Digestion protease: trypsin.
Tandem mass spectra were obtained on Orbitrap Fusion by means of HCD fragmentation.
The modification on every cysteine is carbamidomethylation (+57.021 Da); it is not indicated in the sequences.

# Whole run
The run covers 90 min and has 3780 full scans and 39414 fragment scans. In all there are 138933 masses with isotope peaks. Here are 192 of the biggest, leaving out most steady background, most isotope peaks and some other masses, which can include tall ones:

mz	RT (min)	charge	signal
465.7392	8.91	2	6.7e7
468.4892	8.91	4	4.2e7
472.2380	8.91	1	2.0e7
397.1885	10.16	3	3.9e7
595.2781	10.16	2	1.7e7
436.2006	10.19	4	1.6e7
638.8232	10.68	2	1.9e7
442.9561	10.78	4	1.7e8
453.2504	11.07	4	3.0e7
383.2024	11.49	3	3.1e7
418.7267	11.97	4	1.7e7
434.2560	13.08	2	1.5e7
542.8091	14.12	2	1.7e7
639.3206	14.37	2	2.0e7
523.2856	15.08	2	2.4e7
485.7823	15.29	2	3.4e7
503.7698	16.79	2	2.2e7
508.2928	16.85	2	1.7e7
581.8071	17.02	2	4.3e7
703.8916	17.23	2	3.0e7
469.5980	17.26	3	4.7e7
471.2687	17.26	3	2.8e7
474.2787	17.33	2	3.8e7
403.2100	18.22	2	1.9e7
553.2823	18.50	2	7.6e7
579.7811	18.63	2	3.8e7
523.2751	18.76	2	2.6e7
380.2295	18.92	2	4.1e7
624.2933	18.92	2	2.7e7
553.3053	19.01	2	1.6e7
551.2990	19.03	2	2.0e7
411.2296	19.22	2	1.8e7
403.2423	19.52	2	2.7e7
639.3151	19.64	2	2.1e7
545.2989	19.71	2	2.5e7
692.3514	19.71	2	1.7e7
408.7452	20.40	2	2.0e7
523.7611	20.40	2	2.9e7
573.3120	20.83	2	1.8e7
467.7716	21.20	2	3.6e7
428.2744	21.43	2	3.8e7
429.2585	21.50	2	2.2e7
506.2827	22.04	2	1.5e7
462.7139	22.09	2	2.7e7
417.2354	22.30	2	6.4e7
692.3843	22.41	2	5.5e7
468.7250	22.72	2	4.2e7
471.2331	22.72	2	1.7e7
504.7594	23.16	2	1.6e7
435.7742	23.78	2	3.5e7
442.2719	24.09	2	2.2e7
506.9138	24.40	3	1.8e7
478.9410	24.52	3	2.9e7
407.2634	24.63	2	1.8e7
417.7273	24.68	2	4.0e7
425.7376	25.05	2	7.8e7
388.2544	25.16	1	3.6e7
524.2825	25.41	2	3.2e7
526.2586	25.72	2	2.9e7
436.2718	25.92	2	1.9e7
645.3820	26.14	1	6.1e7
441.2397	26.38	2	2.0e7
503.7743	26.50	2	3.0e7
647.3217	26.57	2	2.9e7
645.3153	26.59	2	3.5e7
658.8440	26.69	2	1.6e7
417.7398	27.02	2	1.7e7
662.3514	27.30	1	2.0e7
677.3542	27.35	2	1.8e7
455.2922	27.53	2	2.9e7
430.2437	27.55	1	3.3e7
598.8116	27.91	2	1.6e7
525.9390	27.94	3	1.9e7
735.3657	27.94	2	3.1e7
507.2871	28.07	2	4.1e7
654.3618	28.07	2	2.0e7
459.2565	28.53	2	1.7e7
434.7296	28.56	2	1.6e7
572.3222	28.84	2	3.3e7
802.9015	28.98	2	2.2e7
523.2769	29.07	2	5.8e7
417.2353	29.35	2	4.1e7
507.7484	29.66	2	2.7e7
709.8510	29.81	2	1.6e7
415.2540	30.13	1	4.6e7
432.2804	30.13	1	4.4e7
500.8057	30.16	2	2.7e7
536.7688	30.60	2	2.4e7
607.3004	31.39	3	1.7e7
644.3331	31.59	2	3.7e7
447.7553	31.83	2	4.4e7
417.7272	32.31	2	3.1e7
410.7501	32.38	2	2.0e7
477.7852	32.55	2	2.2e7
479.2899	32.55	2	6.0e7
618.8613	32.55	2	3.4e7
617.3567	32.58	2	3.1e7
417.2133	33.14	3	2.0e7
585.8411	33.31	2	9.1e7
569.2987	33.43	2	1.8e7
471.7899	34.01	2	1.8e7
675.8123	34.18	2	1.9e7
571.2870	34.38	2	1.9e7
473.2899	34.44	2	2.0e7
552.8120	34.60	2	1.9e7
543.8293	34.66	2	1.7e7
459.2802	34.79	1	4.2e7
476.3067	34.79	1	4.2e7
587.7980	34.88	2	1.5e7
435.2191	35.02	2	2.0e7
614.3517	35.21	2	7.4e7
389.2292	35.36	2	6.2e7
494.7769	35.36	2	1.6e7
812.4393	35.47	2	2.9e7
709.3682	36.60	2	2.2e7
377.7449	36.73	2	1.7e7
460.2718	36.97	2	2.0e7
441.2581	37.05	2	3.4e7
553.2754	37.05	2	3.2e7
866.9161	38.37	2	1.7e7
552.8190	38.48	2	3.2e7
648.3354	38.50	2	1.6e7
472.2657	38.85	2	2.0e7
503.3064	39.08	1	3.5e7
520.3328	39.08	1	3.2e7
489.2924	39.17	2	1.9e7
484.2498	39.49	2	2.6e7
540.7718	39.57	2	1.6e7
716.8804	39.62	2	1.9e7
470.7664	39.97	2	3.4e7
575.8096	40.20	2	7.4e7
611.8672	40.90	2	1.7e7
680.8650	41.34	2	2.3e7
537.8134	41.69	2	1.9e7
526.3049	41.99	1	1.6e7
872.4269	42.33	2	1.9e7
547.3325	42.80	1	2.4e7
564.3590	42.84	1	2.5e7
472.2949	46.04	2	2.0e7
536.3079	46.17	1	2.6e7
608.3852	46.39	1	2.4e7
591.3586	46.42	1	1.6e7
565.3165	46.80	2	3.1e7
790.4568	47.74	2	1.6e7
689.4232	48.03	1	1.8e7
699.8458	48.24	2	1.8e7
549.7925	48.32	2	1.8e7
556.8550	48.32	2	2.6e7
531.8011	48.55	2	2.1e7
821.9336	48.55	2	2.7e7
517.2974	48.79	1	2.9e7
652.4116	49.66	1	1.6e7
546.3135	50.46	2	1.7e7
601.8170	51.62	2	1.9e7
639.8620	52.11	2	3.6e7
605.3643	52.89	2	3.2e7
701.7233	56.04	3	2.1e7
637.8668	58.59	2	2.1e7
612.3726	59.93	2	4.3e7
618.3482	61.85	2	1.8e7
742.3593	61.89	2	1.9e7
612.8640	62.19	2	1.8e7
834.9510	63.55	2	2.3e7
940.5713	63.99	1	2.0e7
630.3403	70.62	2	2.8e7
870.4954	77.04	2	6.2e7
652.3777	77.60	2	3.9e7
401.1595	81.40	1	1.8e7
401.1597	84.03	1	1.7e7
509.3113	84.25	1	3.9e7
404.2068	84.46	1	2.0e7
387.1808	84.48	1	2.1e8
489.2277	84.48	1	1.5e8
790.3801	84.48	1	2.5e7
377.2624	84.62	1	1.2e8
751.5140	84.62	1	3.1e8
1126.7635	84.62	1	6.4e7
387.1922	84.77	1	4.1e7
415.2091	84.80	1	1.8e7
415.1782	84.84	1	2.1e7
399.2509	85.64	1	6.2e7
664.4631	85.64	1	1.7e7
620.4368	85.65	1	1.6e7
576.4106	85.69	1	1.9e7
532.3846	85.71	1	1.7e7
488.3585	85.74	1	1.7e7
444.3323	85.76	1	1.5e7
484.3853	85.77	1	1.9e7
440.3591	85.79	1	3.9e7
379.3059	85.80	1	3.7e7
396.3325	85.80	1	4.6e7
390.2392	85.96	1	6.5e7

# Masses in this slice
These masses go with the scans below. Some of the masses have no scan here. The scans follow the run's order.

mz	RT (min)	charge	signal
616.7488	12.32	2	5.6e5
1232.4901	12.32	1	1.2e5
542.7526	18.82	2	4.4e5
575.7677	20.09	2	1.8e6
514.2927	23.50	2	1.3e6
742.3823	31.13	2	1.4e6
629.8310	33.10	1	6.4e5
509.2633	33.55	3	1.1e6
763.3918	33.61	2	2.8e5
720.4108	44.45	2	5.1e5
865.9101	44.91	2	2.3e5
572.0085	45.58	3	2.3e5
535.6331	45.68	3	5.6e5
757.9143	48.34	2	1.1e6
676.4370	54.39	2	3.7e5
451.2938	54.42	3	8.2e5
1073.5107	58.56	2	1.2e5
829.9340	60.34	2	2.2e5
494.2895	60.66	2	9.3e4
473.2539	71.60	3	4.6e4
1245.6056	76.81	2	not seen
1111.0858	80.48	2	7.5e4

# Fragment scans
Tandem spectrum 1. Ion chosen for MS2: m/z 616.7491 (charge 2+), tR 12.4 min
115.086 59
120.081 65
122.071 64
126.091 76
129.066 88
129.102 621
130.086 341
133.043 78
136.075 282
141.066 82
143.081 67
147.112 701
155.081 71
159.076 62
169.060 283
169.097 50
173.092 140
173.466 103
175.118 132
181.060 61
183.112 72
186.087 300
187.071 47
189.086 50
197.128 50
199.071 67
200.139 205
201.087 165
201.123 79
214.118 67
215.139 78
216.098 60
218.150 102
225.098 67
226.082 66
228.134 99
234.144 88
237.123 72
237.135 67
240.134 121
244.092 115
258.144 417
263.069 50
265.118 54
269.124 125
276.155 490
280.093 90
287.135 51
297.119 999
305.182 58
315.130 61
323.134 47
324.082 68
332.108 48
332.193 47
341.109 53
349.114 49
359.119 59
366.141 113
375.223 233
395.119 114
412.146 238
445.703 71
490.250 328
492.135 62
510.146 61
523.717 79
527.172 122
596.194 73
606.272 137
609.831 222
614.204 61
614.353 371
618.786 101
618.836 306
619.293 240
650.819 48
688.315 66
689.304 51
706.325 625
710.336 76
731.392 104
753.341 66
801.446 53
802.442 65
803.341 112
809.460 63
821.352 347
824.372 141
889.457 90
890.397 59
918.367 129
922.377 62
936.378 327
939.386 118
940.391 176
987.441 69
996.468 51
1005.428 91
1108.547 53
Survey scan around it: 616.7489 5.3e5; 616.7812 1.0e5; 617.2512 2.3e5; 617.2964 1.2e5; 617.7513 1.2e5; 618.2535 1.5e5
Explained peaks:
y1 +K: 147.112
y2 +E: 276.155
y3 +V: 375.223
y4 +D: 490.250
y5 +E: 619.293
y6 +S: 706.325
y7 +D: 821.352
y8 +D: 936.378
b2 +[Gln->pyro-Glu]-QG: 169.060
b3 +Q: 297.119
b4 +D: 412.146
b5 +D: 527.172
b6 +S: 614.204
y1-H2O: 129.102
y1-NH3: 130.086
y2-H2O: 258.144
y6-H2O: 688.315
y6-NH3: 689.304
y7-H2O: 803.341
y8-H2O: 918.367
y9-H2O++: 523.717
b3-NH3: 280.093
b4-NH3: 395.119
b5-NH3: 510.146
b6-H2O: 596.194
a2: 141.066
a3: 269.124
internal GQ: 186.087
internal QD-CO: 216.098
internal QD: 244.092
internal DSE: 332.108
internal QDD: 359.119
Best hit: [Gln->pyro-Glu]-QGQDDSEDVEK - 99%

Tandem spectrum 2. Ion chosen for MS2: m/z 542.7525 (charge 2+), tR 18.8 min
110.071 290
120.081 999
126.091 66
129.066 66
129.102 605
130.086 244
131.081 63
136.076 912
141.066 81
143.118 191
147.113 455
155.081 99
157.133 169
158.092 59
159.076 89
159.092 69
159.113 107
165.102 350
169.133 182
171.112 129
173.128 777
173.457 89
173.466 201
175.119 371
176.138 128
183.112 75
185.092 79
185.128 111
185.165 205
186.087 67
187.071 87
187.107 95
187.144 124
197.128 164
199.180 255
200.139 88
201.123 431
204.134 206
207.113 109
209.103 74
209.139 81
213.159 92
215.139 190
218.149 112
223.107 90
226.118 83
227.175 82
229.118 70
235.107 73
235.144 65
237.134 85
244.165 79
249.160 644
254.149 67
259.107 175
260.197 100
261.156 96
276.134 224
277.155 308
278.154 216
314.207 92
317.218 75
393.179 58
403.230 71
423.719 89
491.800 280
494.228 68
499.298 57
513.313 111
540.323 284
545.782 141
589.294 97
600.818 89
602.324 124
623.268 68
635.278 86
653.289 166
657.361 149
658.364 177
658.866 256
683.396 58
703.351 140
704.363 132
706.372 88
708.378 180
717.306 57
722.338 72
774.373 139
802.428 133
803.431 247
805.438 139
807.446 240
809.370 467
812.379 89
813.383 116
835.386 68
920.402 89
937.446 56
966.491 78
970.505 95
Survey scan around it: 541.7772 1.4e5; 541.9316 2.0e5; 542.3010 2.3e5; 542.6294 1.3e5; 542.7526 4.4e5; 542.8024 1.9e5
Explained peaks:
y1 +K: 147.113
y2 +M: 278.154
y3 +D: 393.179
y4 +T: 494.228
y5 +E: 623.268
y6 +V: 722.338
y7 +S: 809.370
b2 +FQ: 276.134
y1-H2O: 129.102
y1-NH3: 130.086
y8-NH3: 920.402
b2-NH3: 259.107
imm F: 120.081
Best hit: FQSVETDMK - 99%

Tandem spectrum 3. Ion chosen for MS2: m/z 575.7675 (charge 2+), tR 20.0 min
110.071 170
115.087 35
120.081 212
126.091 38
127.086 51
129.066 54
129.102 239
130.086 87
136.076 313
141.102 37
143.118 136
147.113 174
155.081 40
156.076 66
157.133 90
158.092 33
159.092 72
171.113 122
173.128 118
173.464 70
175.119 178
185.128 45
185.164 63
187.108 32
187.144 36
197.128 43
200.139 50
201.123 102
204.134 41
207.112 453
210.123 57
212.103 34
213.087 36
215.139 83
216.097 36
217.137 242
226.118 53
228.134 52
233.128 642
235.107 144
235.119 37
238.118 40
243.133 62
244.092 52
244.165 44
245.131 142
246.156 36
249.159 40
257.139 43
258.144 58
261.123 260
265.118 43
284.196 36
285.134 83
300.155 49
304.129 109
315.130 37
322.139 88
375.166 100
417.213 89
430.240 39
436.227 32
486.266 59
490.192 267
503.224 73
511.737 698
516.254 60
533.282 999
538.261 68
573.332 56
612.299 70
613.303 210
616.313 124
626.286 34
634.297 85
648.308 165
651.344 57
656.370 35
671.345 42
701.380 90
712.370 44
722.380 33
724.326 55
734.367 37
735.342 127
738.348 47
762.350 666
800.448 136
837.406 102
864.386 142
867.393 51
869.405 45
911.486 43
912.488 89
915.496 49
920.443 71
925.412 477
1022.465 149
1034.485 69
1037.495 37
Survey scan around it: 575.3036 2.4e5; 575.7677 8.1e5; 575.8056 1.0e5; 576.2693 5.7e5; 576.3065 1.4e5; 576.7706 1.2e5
Explained peaks:
y1 +R: 175.119
y3 +NF: 436.227
y4 +P: 533.282
y5 +D: 648.308
y6 +N: 762.350
y7 +Y: 925.412
y8 +P: 1022.465
y8++: 511.737
b2 +GA: 129.066
b3 +P: 226.118
b5 +YN: 503.224
y1-NH3: 158.092
y4-NH3: 516.254
internal PYN: 375.166
internal PYND: 490.192
imm F: 120.081
imm Y: 136.076
Best hit: GAPYNDPNFR - 99%

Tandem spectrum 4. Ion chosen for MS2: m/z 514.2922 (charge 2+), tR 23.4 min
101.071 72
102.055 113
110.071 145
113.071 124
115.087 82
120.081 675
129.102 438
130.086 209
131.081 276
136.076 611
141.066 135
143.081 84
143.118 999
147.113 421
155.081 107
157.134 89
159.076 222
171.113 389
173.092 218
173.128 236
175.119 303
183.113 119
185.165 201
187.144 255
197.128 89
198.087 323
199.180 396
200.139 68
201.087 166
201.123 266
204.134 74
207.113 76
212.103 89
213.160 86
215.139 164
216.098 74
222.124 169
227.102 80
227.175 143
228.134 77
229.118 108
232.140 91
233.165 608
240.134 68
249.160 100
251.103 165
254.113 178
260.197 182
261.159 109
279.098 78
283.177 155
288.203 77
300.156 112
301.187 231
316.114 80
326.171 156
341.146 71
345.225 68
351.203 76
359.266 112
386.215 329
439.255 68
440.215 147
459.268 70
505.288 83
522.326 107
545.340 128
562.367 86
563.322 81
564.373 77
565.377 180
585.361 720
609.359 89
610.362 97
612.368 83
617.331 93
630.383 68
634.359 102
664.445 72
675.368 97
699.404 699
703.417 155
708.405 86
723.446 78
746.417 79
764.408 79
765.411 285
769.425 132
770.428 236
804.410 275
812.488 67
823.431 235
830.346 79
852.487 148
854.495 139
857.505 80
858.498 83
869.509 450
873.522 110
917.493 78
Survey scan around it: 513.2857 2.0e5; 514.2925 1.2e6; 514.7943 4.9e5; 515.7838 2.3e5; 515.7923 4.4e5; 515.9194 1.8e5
Explained peaks:
y1 +K: 147.113
y2 +I: 260.197
y3 +V: 359.266
y5 +PE: 585.361
y6 +N: 699.404
y7 +I: 812.488
y8 +G: 869.509
b2 +GT: 159.076
b3 +G: 216.098
y1-H2O: 129.102
y1-NH3: 130.086
y8-NH3: 852.487
b2-H2O: 141.066
b3-H2O: 198.087
a2: 131.081
parent-H2O++: 505.288
internal PEV: 326.171
internal NPE: 341.146
internal PEVI: 439.255
internal NPEV: 440.215
imm E: 102.055
Best hit: GTGINPEVIK - 99%

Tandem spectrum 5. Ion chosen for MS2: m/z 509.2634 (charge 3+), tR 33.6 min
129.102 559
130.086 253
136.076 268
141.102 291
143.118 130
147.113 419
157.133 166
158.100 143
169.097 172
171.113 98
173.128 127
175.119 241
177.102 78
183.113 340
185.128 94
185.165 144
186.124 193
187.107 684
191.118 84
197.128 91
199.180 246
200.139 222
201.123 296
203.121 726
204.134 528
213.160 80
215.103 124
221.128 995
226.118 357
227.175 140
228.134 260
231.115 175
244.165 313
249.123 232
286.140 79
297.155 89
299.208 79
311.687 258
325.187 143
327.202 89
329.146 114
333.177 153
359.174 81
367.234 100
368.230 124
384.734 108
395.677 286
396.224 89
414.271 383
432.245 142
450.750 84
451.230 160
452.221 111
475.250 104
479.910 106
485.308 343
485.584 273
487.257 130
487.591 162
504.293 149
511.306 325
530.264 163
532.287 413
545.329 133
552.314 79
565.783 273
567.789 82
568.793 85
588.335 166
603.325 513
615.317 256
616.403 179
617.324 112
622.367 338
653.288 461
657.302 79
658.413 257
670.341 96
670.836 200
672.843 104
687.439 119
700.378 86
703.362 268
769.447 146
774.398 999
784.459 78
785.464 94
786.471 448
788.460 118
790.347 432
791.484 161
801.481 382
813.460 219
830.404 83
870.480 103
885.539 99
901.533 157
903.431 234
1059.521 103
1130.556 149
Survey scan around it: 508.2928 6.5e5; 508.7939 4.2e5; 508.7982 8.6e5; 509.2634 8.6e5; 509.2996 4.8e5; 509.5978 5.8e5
Explained peaks:
y1 +R: 175.119
y3 +FE: 451.230
y3++: 226.118
y5 +SD: 653.288
y6 +H: 790.347
y6++: 395.677
y7 +I: 903.431
y7++: 452.221
y9 +GV: 1059.521
y9++: 530.264
y10 +A: 1130.556
y10++: 565.783
y11++ +V: 615.317
y13+++ +PQ: 485.584
b2 +AP: 169.097
b3 +Q: 297.155
b4 +V: 396.224
y12-H2O++: 670.341
y12-NH3++: 670.836
a2: 141.102
a4: 368.230
Best hit: APQVAGVIHSDFER - 99%

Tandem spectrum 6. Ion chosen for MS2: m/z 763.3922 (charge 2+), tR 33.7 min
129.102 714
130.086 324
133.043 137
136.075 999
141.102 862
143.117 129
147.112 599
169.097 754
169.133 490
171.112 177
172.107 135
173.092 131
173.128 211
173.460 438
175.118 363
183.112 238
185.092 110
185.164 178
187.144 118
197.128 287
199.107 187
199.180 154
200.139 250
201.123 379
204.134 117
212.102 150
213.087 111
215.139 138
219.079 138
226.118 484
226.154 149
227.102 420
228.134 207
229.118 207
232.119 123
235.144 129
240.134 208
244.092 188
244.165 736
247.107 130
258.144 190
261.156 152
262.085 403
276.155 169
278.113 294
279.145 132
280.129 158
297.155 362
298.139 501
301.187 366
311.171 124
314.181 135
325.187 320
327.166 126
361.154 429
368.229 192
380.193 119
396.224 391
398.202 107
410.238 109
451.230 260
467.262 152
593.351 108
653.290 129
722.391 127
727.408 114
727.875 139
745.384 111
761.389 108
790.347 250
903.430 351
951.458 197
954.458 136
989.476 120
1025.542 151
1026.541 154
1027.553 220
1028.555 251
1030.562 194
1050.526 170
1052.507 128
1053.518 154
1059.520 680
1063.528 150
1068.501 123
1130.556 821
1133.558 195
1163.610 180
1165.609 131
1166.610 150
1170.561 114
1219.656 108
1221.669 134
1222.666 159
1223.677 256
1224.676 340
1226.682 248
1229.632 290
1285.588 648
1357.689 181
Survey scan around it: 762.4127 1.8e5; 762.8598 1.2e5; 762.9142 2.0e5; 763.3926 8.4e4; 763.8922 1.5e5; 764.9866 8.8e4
Same neutral mass as scan 5, in a different charge state and at about the same time. Shared peaks include that scan's b4, y1, y3, y5, y6, y7, y9 and y10.
Explained peaks:
y1 +R: 175.118
y3 +FE: 451.230
y5 +SD: 653.290
y6 +H: 790.347
y7 +I: 903.430
y9 +GV: 1059.520
y10 +A: 1130.556
y11 +V: 1229.632
y12 +Q: 1357.689
y13++ +P: 727.875
b2 +AP: 169.097
b3 +Q: 297.155
b4 +V: 396.224
b5 +A: 467.262
b3-H2O: 279.145
b3-NH3: 280.129
a2: 141.102
a4: 368.229
internal VAG: 228.134
internal PQV: 325.187
Best hit: APQVAGVIHSDFER - 99%

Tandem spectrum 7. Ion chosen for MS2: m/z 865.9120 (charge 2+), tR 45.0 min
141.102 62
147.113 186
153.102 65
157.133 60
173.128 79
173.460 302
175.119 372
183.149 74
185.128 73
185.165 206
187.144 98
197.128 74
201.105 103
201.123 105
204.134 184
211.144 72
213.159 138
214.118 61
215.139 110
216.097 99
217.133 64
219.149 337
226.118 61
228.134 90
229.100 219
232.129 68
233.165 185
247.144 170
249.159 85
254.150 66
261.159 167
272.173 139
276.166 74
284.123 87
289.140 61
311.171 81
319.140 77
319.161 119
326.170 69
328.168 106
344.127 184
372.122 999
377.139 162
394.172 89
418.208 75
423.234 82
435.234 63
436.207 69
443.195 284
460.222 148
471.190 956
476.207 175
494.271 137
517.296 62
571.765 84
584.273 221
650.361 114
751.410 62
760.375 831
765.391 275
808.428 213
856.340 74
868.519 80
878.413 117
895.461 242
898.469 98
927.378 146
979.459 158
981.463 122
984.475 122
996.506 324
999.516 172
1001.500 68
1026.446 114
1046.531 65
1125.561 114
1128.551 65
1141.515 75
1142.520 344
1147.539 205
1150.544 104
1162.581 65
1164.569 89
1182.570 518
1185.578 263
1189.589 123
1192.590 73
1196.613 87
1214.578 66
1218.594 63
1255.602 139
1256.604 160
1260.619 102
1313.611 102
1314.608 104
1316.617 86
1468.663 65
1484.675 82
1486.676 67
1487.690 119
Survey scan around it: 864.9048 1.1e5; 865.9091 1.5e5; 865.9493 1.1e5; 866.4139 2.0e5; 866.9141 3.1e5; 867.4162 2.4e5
Explained peaks:
y1 +R: 175.119
y2 +T: 276.166
y3 +F: 423.234
y4 +A: 494.271
y6 +GV: 650.361
y7 +T: 751.410
y8 +G: 808.428
y9 +S: 895.461
y10 +T: 996.506
y11 +E: 1125.561
y12 +G: 1182.570
y13 +M: 1313.611
y15 +GN: 1484.675
b2 +VF: 247.144
b4 +GN: 418.208
y12-H2O: 1164.569
a2: 219.149
internal GTG: 216.097
internal GVA: 228.134
internal FGN: 319.140
y13 isotope: 1314.608
Best hit: VFGNMGETSGTGVAFTR - 99%

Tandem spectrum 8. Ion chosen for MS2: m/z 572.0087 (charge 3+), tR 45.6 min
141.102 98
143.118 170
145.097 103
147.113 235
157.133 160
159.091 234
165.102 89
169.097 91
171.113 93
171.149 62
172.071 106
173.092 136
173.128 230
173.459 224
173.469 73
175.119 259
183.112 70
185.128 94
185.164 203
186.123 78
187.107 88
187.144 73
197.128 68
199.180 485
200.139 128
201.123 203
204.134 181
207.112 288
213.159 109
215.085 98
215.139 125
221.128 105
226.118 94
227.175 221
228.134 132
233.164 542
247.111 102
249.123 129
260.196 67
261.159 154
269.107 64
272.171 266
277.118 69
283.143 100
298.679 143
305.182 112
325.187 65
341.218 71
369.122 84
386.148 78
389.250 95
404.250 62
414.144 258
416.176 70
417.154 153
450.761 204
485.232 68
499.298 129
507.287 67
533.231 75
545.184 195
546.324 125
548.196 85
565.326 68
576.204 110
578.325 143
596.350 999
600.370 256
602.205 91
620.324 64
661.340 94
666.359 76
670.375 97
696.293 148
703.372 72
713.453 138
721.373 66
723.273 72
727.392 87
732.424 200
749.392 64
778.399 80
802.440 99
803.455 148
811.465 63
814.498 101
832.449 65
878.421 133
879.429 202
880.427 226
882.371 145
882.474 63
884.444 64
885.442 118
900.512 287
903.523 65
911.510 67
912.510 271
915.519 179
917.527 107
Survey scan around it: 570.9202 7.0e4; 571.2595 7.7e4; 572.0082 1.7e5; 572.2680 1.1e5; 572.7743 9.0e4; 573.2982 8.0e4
Explained peaks:
y1 +K: 147.113
y2 +I: 260.196
y5 +AQS: 546.324
y7 +SV: 732.424
y8 +A: 803.455
y9 +P: 900.512
y9++: 450.761
b6: 600.370
b7 +I: 713.453
b8 +T: 814.498
Best hit: KITASVITPASVAQSIK - 90%

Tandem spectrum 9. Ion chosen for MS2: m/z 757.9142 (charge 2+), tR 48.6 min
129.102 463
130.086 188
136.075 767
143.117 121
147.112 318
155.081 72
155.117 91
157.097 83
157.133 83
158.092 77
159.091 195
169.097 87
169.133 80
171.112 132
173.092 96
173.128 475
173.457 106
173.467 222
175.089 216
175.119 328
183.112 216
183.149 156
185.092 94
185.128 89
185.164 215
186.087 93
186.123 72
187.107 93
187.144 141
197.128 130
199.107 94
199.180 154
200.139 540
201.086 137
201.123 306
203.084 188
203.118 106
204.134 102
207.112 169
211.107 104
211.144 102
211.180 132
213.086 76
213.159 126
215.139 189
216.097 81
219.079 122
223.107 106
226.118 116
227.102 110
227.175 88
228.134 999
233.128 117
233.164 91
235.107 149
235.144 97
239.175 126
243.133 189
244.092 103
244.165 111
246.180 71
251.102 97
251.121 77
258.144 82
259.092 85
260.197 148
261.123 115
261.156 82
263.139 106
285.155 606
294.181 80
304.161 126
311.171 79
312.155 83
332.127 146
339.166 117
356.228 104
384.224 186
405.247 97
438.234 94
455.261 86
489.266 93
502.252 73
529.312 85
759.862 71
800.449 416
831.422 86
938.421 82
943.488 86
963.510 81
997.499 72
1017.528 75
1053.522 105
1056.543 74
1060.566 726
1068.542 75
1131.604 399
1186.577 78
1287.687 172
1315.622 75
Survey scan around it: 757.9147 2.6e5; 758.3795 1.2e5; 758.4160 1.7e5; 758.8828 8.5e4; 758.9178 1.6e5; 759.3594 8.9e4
Explained peaks:
y1 +K: 147.112
y2 +G: 204.134
y3 +G: 261.156
y5 +EV: 489.266
y8 +PTI: 800.449
y9 +Y: 963.510
y10 +P: 1060.566
y11 +A: 1131.604
y13 +GV: 1287.687
b2 +NL: 228.134
b3 +G: 285.155
b4 +V: 384.224
b5 +A: 455.261
y1-H2O: 129.102
y1-NH3: 130.086
y2-H2O: 186.123
y2-NH3: 187.107
b2-NH3: 211.107
b5-NH3: 438.234
a2: 200.139
a4: 356.228
imm Y: 136.075
Best hit: NLGVAPYPTIEVGGK - 99%

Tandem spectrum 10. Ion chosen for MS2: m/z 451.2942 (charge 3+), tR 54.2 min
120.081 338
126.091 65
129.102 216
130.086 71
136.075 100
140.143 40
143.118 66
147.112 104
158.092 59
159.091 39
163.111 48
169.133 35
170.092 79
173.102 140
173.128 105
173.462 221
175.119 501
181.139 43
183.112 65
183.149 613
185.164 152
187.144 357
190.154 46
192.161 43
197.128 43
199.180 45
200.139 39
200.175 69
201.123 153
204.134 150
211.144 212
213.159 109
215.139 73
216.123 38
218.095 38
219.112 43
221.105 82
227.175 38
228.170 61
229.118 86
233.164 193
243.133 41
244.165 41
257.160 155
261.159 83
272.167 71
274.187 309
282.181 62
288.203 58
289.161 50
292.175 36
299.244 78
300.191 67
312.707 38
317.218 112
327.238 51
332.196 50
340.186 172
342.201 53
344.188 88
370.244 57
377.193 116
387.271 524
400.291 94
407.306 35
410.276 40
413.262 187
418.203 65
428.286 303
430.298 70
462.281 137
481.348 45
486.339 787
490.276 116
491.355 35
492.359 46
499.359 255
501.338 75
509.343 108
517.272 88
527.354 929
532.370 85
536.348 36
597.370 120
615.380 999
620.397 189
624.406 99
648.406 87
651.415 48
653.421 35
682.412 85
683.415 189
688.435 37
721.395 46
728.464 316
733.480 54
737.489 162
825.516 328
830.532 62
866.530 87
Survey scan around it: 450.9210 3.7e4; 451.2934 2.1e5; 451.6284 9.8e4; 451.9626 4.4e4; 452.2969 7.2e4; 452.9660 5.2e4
Explained peaks:
y1 +R: 175.119
y2 +V: 274.187
y3 +I: 387.271
y4 +V: 486.339
y5 +E: 615.380
y6 +L: 728.464
y7 +P: 825.516
y7++: 413.262
b2 +KV: 228.170
b4 +SI: 428.286
b5 +V: 527.354
b6 +P: 624.406
b6++: 312.707
b7 +L: 737.489
b8 +E: 866.530
y1-NH3: 158.092
y2-NH3: 257.160
y3-NH3: 370.244
y5-H2O: 597.370
b2-NH3: 211.144
b4-H2O: 410.276
b5-H2O: 509.343
a2: 200.175
a4: 400.291
a5: 499.359
internal VP-CO: 169.133
internal SI-CO: 173.128
internal SI-H2O: 183.112
internal IV-CO: 185.164
internal VP: 197.128
internal SI: 201.123
internal IV: 213.159
internal LE-CO: 215.139
internal EV: 229.118
internal LE: 243.133
internal VSI-H2O: 282.181
internal VSI: 300.191
internal PLE: 340.186
internal LEV: 342.201
Best hit: KVSIVPLEVIVR - 99%

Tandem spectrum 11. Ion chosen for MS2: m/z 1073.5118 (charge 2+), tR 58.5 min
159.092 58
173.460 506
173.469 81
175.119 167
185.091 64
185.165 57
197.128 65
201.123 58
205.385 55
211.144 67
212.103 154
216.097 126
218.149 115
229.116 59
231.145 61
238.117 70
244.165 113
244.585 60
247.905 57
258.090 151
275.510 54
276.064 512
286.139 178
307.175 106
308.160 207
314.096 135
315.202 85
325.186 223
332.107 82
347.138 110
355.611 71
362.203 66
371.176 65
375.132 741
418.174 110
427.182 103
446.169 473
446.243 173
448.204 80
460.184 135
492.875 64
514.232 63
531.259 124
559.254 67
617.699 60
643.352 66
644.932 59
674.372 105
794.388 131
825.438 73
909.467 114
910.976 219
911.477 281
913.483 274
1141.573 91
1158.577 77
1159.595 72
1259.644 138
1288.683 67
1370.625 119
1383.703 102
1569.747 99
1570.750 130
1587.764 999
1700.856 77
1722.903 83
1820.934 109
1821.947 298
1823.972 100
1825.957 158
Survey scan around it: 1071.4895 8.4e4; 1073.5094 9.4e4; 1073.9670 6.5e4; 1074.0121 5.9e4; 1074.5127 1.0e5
Explained peaks:
y2 +AK: 218.149
y4 +DD: 448.204
y6 +LI: 674.372
y11: 1259.644
y14 +PCA: 1587.764
y14++: 794.388
y15 +L: 1700.856
b2 +CD: 276.064
b3 +V: 375.132
b4 +A: 446.169
b5 +L: 559.254
y2-NH3: 201.123
y10-NH3: 1141.573
y14-H2O: 1569.747
y14-NH3: 1570.750
a3: 347.138
a4: 418.174
a5: 531.259
internal DVA: 286.139
internal LPC: 371.176
Best hit: CDVALPCATQNELLIDDAK - 99%

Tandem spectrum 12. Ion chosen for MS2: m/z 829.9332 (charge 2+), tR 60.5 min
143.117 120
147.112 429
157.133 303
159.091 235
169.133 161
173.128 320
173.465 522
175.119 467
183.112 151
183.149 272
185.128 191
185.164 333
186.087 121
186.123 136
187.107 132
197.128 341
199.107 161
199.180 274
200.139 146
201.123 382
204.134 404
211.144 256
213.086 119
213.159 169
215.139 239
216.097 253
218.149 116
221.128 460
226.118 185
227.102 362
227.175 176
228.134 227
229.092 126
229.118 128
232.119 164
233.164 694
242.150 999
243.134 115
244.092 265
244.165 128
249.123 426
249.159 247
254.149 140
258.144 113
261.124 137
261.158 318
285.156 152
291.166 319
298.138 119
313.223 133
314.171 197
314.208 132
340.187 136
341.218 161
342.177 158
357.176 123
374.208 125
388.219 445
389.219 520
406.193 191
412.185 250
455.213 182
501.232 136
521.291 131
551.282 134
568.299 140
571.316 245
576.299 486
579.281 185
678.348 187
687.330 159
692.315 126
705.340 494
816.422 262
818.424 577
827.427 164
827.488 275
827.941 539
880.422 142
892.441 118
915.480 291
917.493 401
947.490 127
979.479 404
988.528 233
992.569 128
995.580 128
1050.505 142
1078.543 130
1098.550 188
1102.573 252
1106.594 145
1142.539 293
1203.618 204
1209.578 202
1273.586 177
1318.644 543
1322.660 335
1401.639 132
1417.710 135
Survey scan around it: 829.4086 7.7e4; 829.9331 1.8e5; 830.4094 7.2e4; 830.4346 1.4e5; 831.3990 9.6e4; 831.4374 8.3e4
Explained peaks:
y1 +K: 147.112
y2 +G: 204.134
y3 +S: 291.166
y4 +D: 406.193
y6 +GL: 576.299
y7 +E: 705.340
y8 +I: 818.424
y9 +V: 917.493
y10 +A: 988.528
y11 +N: 1102.573
y12 +T: 1203.618
y13 +D: 1318.644
y14 +V: 1417.710
b3 +GAL: 242.150
b4 +V: 341.218
y2-H2O: 186.123
y2-NH3: 187.107
y7-H2O: 687.330
a4: 313.223
internal NAV: 285.156
Best hit: GALVDTNAVIEGLDSGK - 99%

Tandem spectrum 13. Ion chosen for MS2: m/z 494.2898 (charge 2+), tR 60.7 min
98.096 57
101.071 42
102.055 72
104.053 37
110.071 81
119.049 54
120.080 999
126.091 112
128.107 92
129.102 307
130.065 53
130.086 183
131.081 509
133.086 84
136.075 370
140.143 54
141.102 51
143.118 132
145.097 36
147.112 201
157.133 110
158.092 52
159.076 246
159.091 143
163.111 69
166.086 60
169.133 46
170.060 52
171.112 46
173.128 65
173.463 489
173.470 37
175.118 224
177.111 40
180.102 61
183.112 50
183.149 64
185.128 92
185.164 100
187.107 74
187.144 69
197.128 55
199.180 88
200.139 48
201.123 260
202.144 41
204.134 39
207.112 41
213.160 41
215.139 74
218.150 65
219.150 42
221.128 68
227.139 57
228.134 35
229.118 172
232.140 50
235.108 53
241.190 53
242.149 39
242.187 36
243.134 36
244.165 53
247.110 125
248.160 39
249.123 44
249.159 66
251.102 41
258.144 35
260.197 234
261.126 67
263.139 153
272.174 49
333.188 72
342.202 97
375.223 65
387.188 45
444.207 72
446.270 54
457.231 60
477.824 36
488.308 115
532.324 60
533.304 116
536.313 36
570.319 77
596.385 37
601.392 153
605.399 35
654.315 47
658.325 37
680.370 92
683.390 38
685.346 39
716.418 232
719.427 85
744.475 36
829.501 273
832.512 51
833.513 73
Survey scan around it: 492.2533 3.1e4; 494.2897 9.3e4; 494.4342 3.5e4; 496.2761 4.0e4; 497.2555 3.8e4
Explained peaks:
y1 +K: 147.112
y2 +I: 260.197
y3 +D: 375.223
y4 +L: 488.308
y5 +L: 601.392
y6 +D: 716.418
y7 +L: 829.501
b2 +SA: 159.076
b4 +LD: 387.188
y1-H2O: 129.102
y1-NH3: 130.086
y2-H2O: 242.187
a2: 131.081
a3: 244.165
internal LDL: 342.202
internal DLLD: 457.231
Best hit: SALDLLDIK - 99%

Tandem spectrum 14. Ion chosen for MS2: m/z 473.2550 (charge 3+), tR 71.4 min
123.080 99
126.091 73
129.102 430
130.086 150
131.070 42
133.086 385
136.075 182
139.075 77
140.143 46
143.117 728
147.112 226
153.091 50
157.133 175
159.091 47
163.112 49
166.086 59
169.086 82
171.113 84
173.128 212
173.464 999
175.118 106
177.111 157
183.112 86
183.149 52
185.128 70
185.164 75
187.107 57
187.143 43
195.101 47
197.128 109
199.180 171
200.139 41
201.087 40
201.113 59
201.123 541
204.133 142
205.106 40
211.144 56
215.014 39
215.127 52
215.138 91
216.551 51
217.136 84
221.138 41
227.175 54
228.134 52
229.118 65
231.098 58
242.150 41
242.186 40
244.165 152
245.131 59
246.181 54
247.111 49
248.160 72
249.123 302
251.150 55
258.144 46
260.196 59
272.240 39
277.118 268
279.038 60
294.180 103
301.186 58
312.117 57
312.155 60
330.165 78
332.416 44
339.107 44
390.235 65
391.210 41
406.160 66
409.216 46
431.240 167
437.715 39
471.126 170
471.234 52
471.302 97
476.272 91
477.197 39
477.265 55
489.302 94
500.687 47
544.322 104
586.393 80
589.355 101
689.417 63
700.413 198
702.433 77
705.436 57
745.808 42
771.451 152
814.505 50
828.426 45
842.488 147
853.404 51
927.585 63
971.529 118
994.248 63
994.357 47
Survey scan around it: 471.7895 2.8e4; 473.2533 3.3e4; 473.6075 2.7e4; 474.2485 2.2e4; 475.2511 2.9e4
Explained peaks:
y1 +K: 147.112
y2 +F: 294.180
y3 +H: 431.240
y4 +L: 544.322
y6 +GV: 700.413
y7 +A: 771.451
y8 +A: 842.488
y9 +E: 971.529
b2 +GI: 171.113
y1-H2O: 129.102
y1-NH3: 130.086
y9-H2O++: 477.265
a2: 143.117
internal AGV: 228.134
internal FEE: 406.160
internal FEEA: 477.197
Best hit: GIFEEAAGVLHFK - 99%

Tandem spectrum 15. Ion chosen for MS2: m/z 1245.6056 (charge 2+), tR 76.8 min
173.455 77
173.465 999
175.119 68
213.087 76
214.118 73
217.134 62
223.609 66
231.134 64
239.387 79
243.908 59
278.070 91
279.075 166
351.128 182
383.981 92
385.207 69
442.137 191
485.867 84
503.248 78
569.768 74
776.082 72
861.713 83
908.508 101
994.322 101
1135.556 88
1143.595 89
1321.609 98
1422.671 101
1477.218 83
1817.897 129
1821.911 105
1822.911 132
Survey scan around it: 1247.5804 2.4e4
Explained peaks: no assignments
Best hit: unidentified

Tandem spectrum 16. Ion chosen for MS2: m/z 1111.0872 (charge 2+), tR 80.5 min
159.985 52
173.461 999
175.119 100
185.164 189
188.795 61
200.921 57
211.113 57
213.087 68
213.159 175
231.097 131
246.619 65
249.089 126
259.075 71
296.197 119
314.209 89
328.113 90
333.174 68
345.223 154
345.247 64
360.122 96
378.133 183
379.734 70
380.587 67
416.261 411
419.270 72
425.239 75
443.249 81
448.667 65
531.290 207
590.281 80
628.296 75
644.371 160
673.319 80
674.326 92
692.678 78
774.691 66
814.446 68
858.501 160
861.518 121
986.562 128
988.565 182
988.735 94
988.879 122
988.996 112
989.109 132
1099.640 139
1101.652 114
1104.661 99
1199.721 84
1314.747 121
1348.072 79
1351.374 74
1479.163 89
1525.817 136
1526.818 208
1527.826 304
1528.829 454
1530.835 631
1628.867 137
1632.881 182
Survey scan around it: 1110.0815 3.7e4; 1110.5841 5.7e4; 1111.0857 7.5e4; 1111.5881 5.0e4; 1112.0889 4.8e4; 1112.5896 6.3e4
Explained peaks:
y1 +R: 175.119
y3 +GL: 345.223
y14: 1528.829
b2 +VL: 213.159
b3 +T: 314.209
b4 +E: 443.249
b5 +M[Oxidation]: 590.281
b3-H2O: 296.197
b4-H2O: 425.239
b6-H2O: 673.319
a2: 185.164
b6-H2O isotope: 674.326
Best hit: VLTEM[Oxidation]TPQQVIDTMLASGLR picked at isotope +2 - 75%; none of these - 25%

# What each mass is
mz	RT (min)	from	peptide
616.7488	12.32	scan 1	[Gln->pyro-Glu]-QGQDDSEDVEK
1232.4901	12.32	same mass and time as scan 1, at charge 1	[Gln->pyro-Glu]-QGQDDSEDVEK
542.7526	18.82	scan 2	FQSVETDMK
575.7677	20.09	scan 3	GAPYNDPNFR
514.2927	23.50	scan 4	GTGINPEVIK
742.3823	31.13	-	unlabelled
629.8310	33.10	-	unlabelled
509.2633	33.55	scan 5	APQVAGVIHSDFER
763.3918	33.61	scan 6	APQVAGVIHSDFER
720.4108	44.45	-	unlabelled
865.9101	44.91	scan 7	VFGNMGETSGTGVAFTR
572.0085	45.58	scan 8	KITASVITPASVAQSIK
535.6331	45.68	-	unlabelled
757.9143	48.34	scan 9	NLGVAPYPTIEVGGK
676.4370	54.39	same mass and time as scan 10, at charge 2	KVSIVPLEVIVR
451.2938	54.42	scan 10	KVSIVPLEVIVR
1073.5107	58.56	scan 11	CDVALPCATQNELLIDDAK
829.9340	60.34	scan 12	GALVDTNAVIEGLDSGK
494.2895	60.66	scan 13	SALDLLDIK
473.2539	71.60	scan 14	GIFEEAAGVLHFK
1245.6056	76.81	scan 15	unlabelled
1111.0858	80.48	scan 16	VLTEM[Oxidation]TPQQVIDTMLASGLR picked at isotope +2 (uncertain)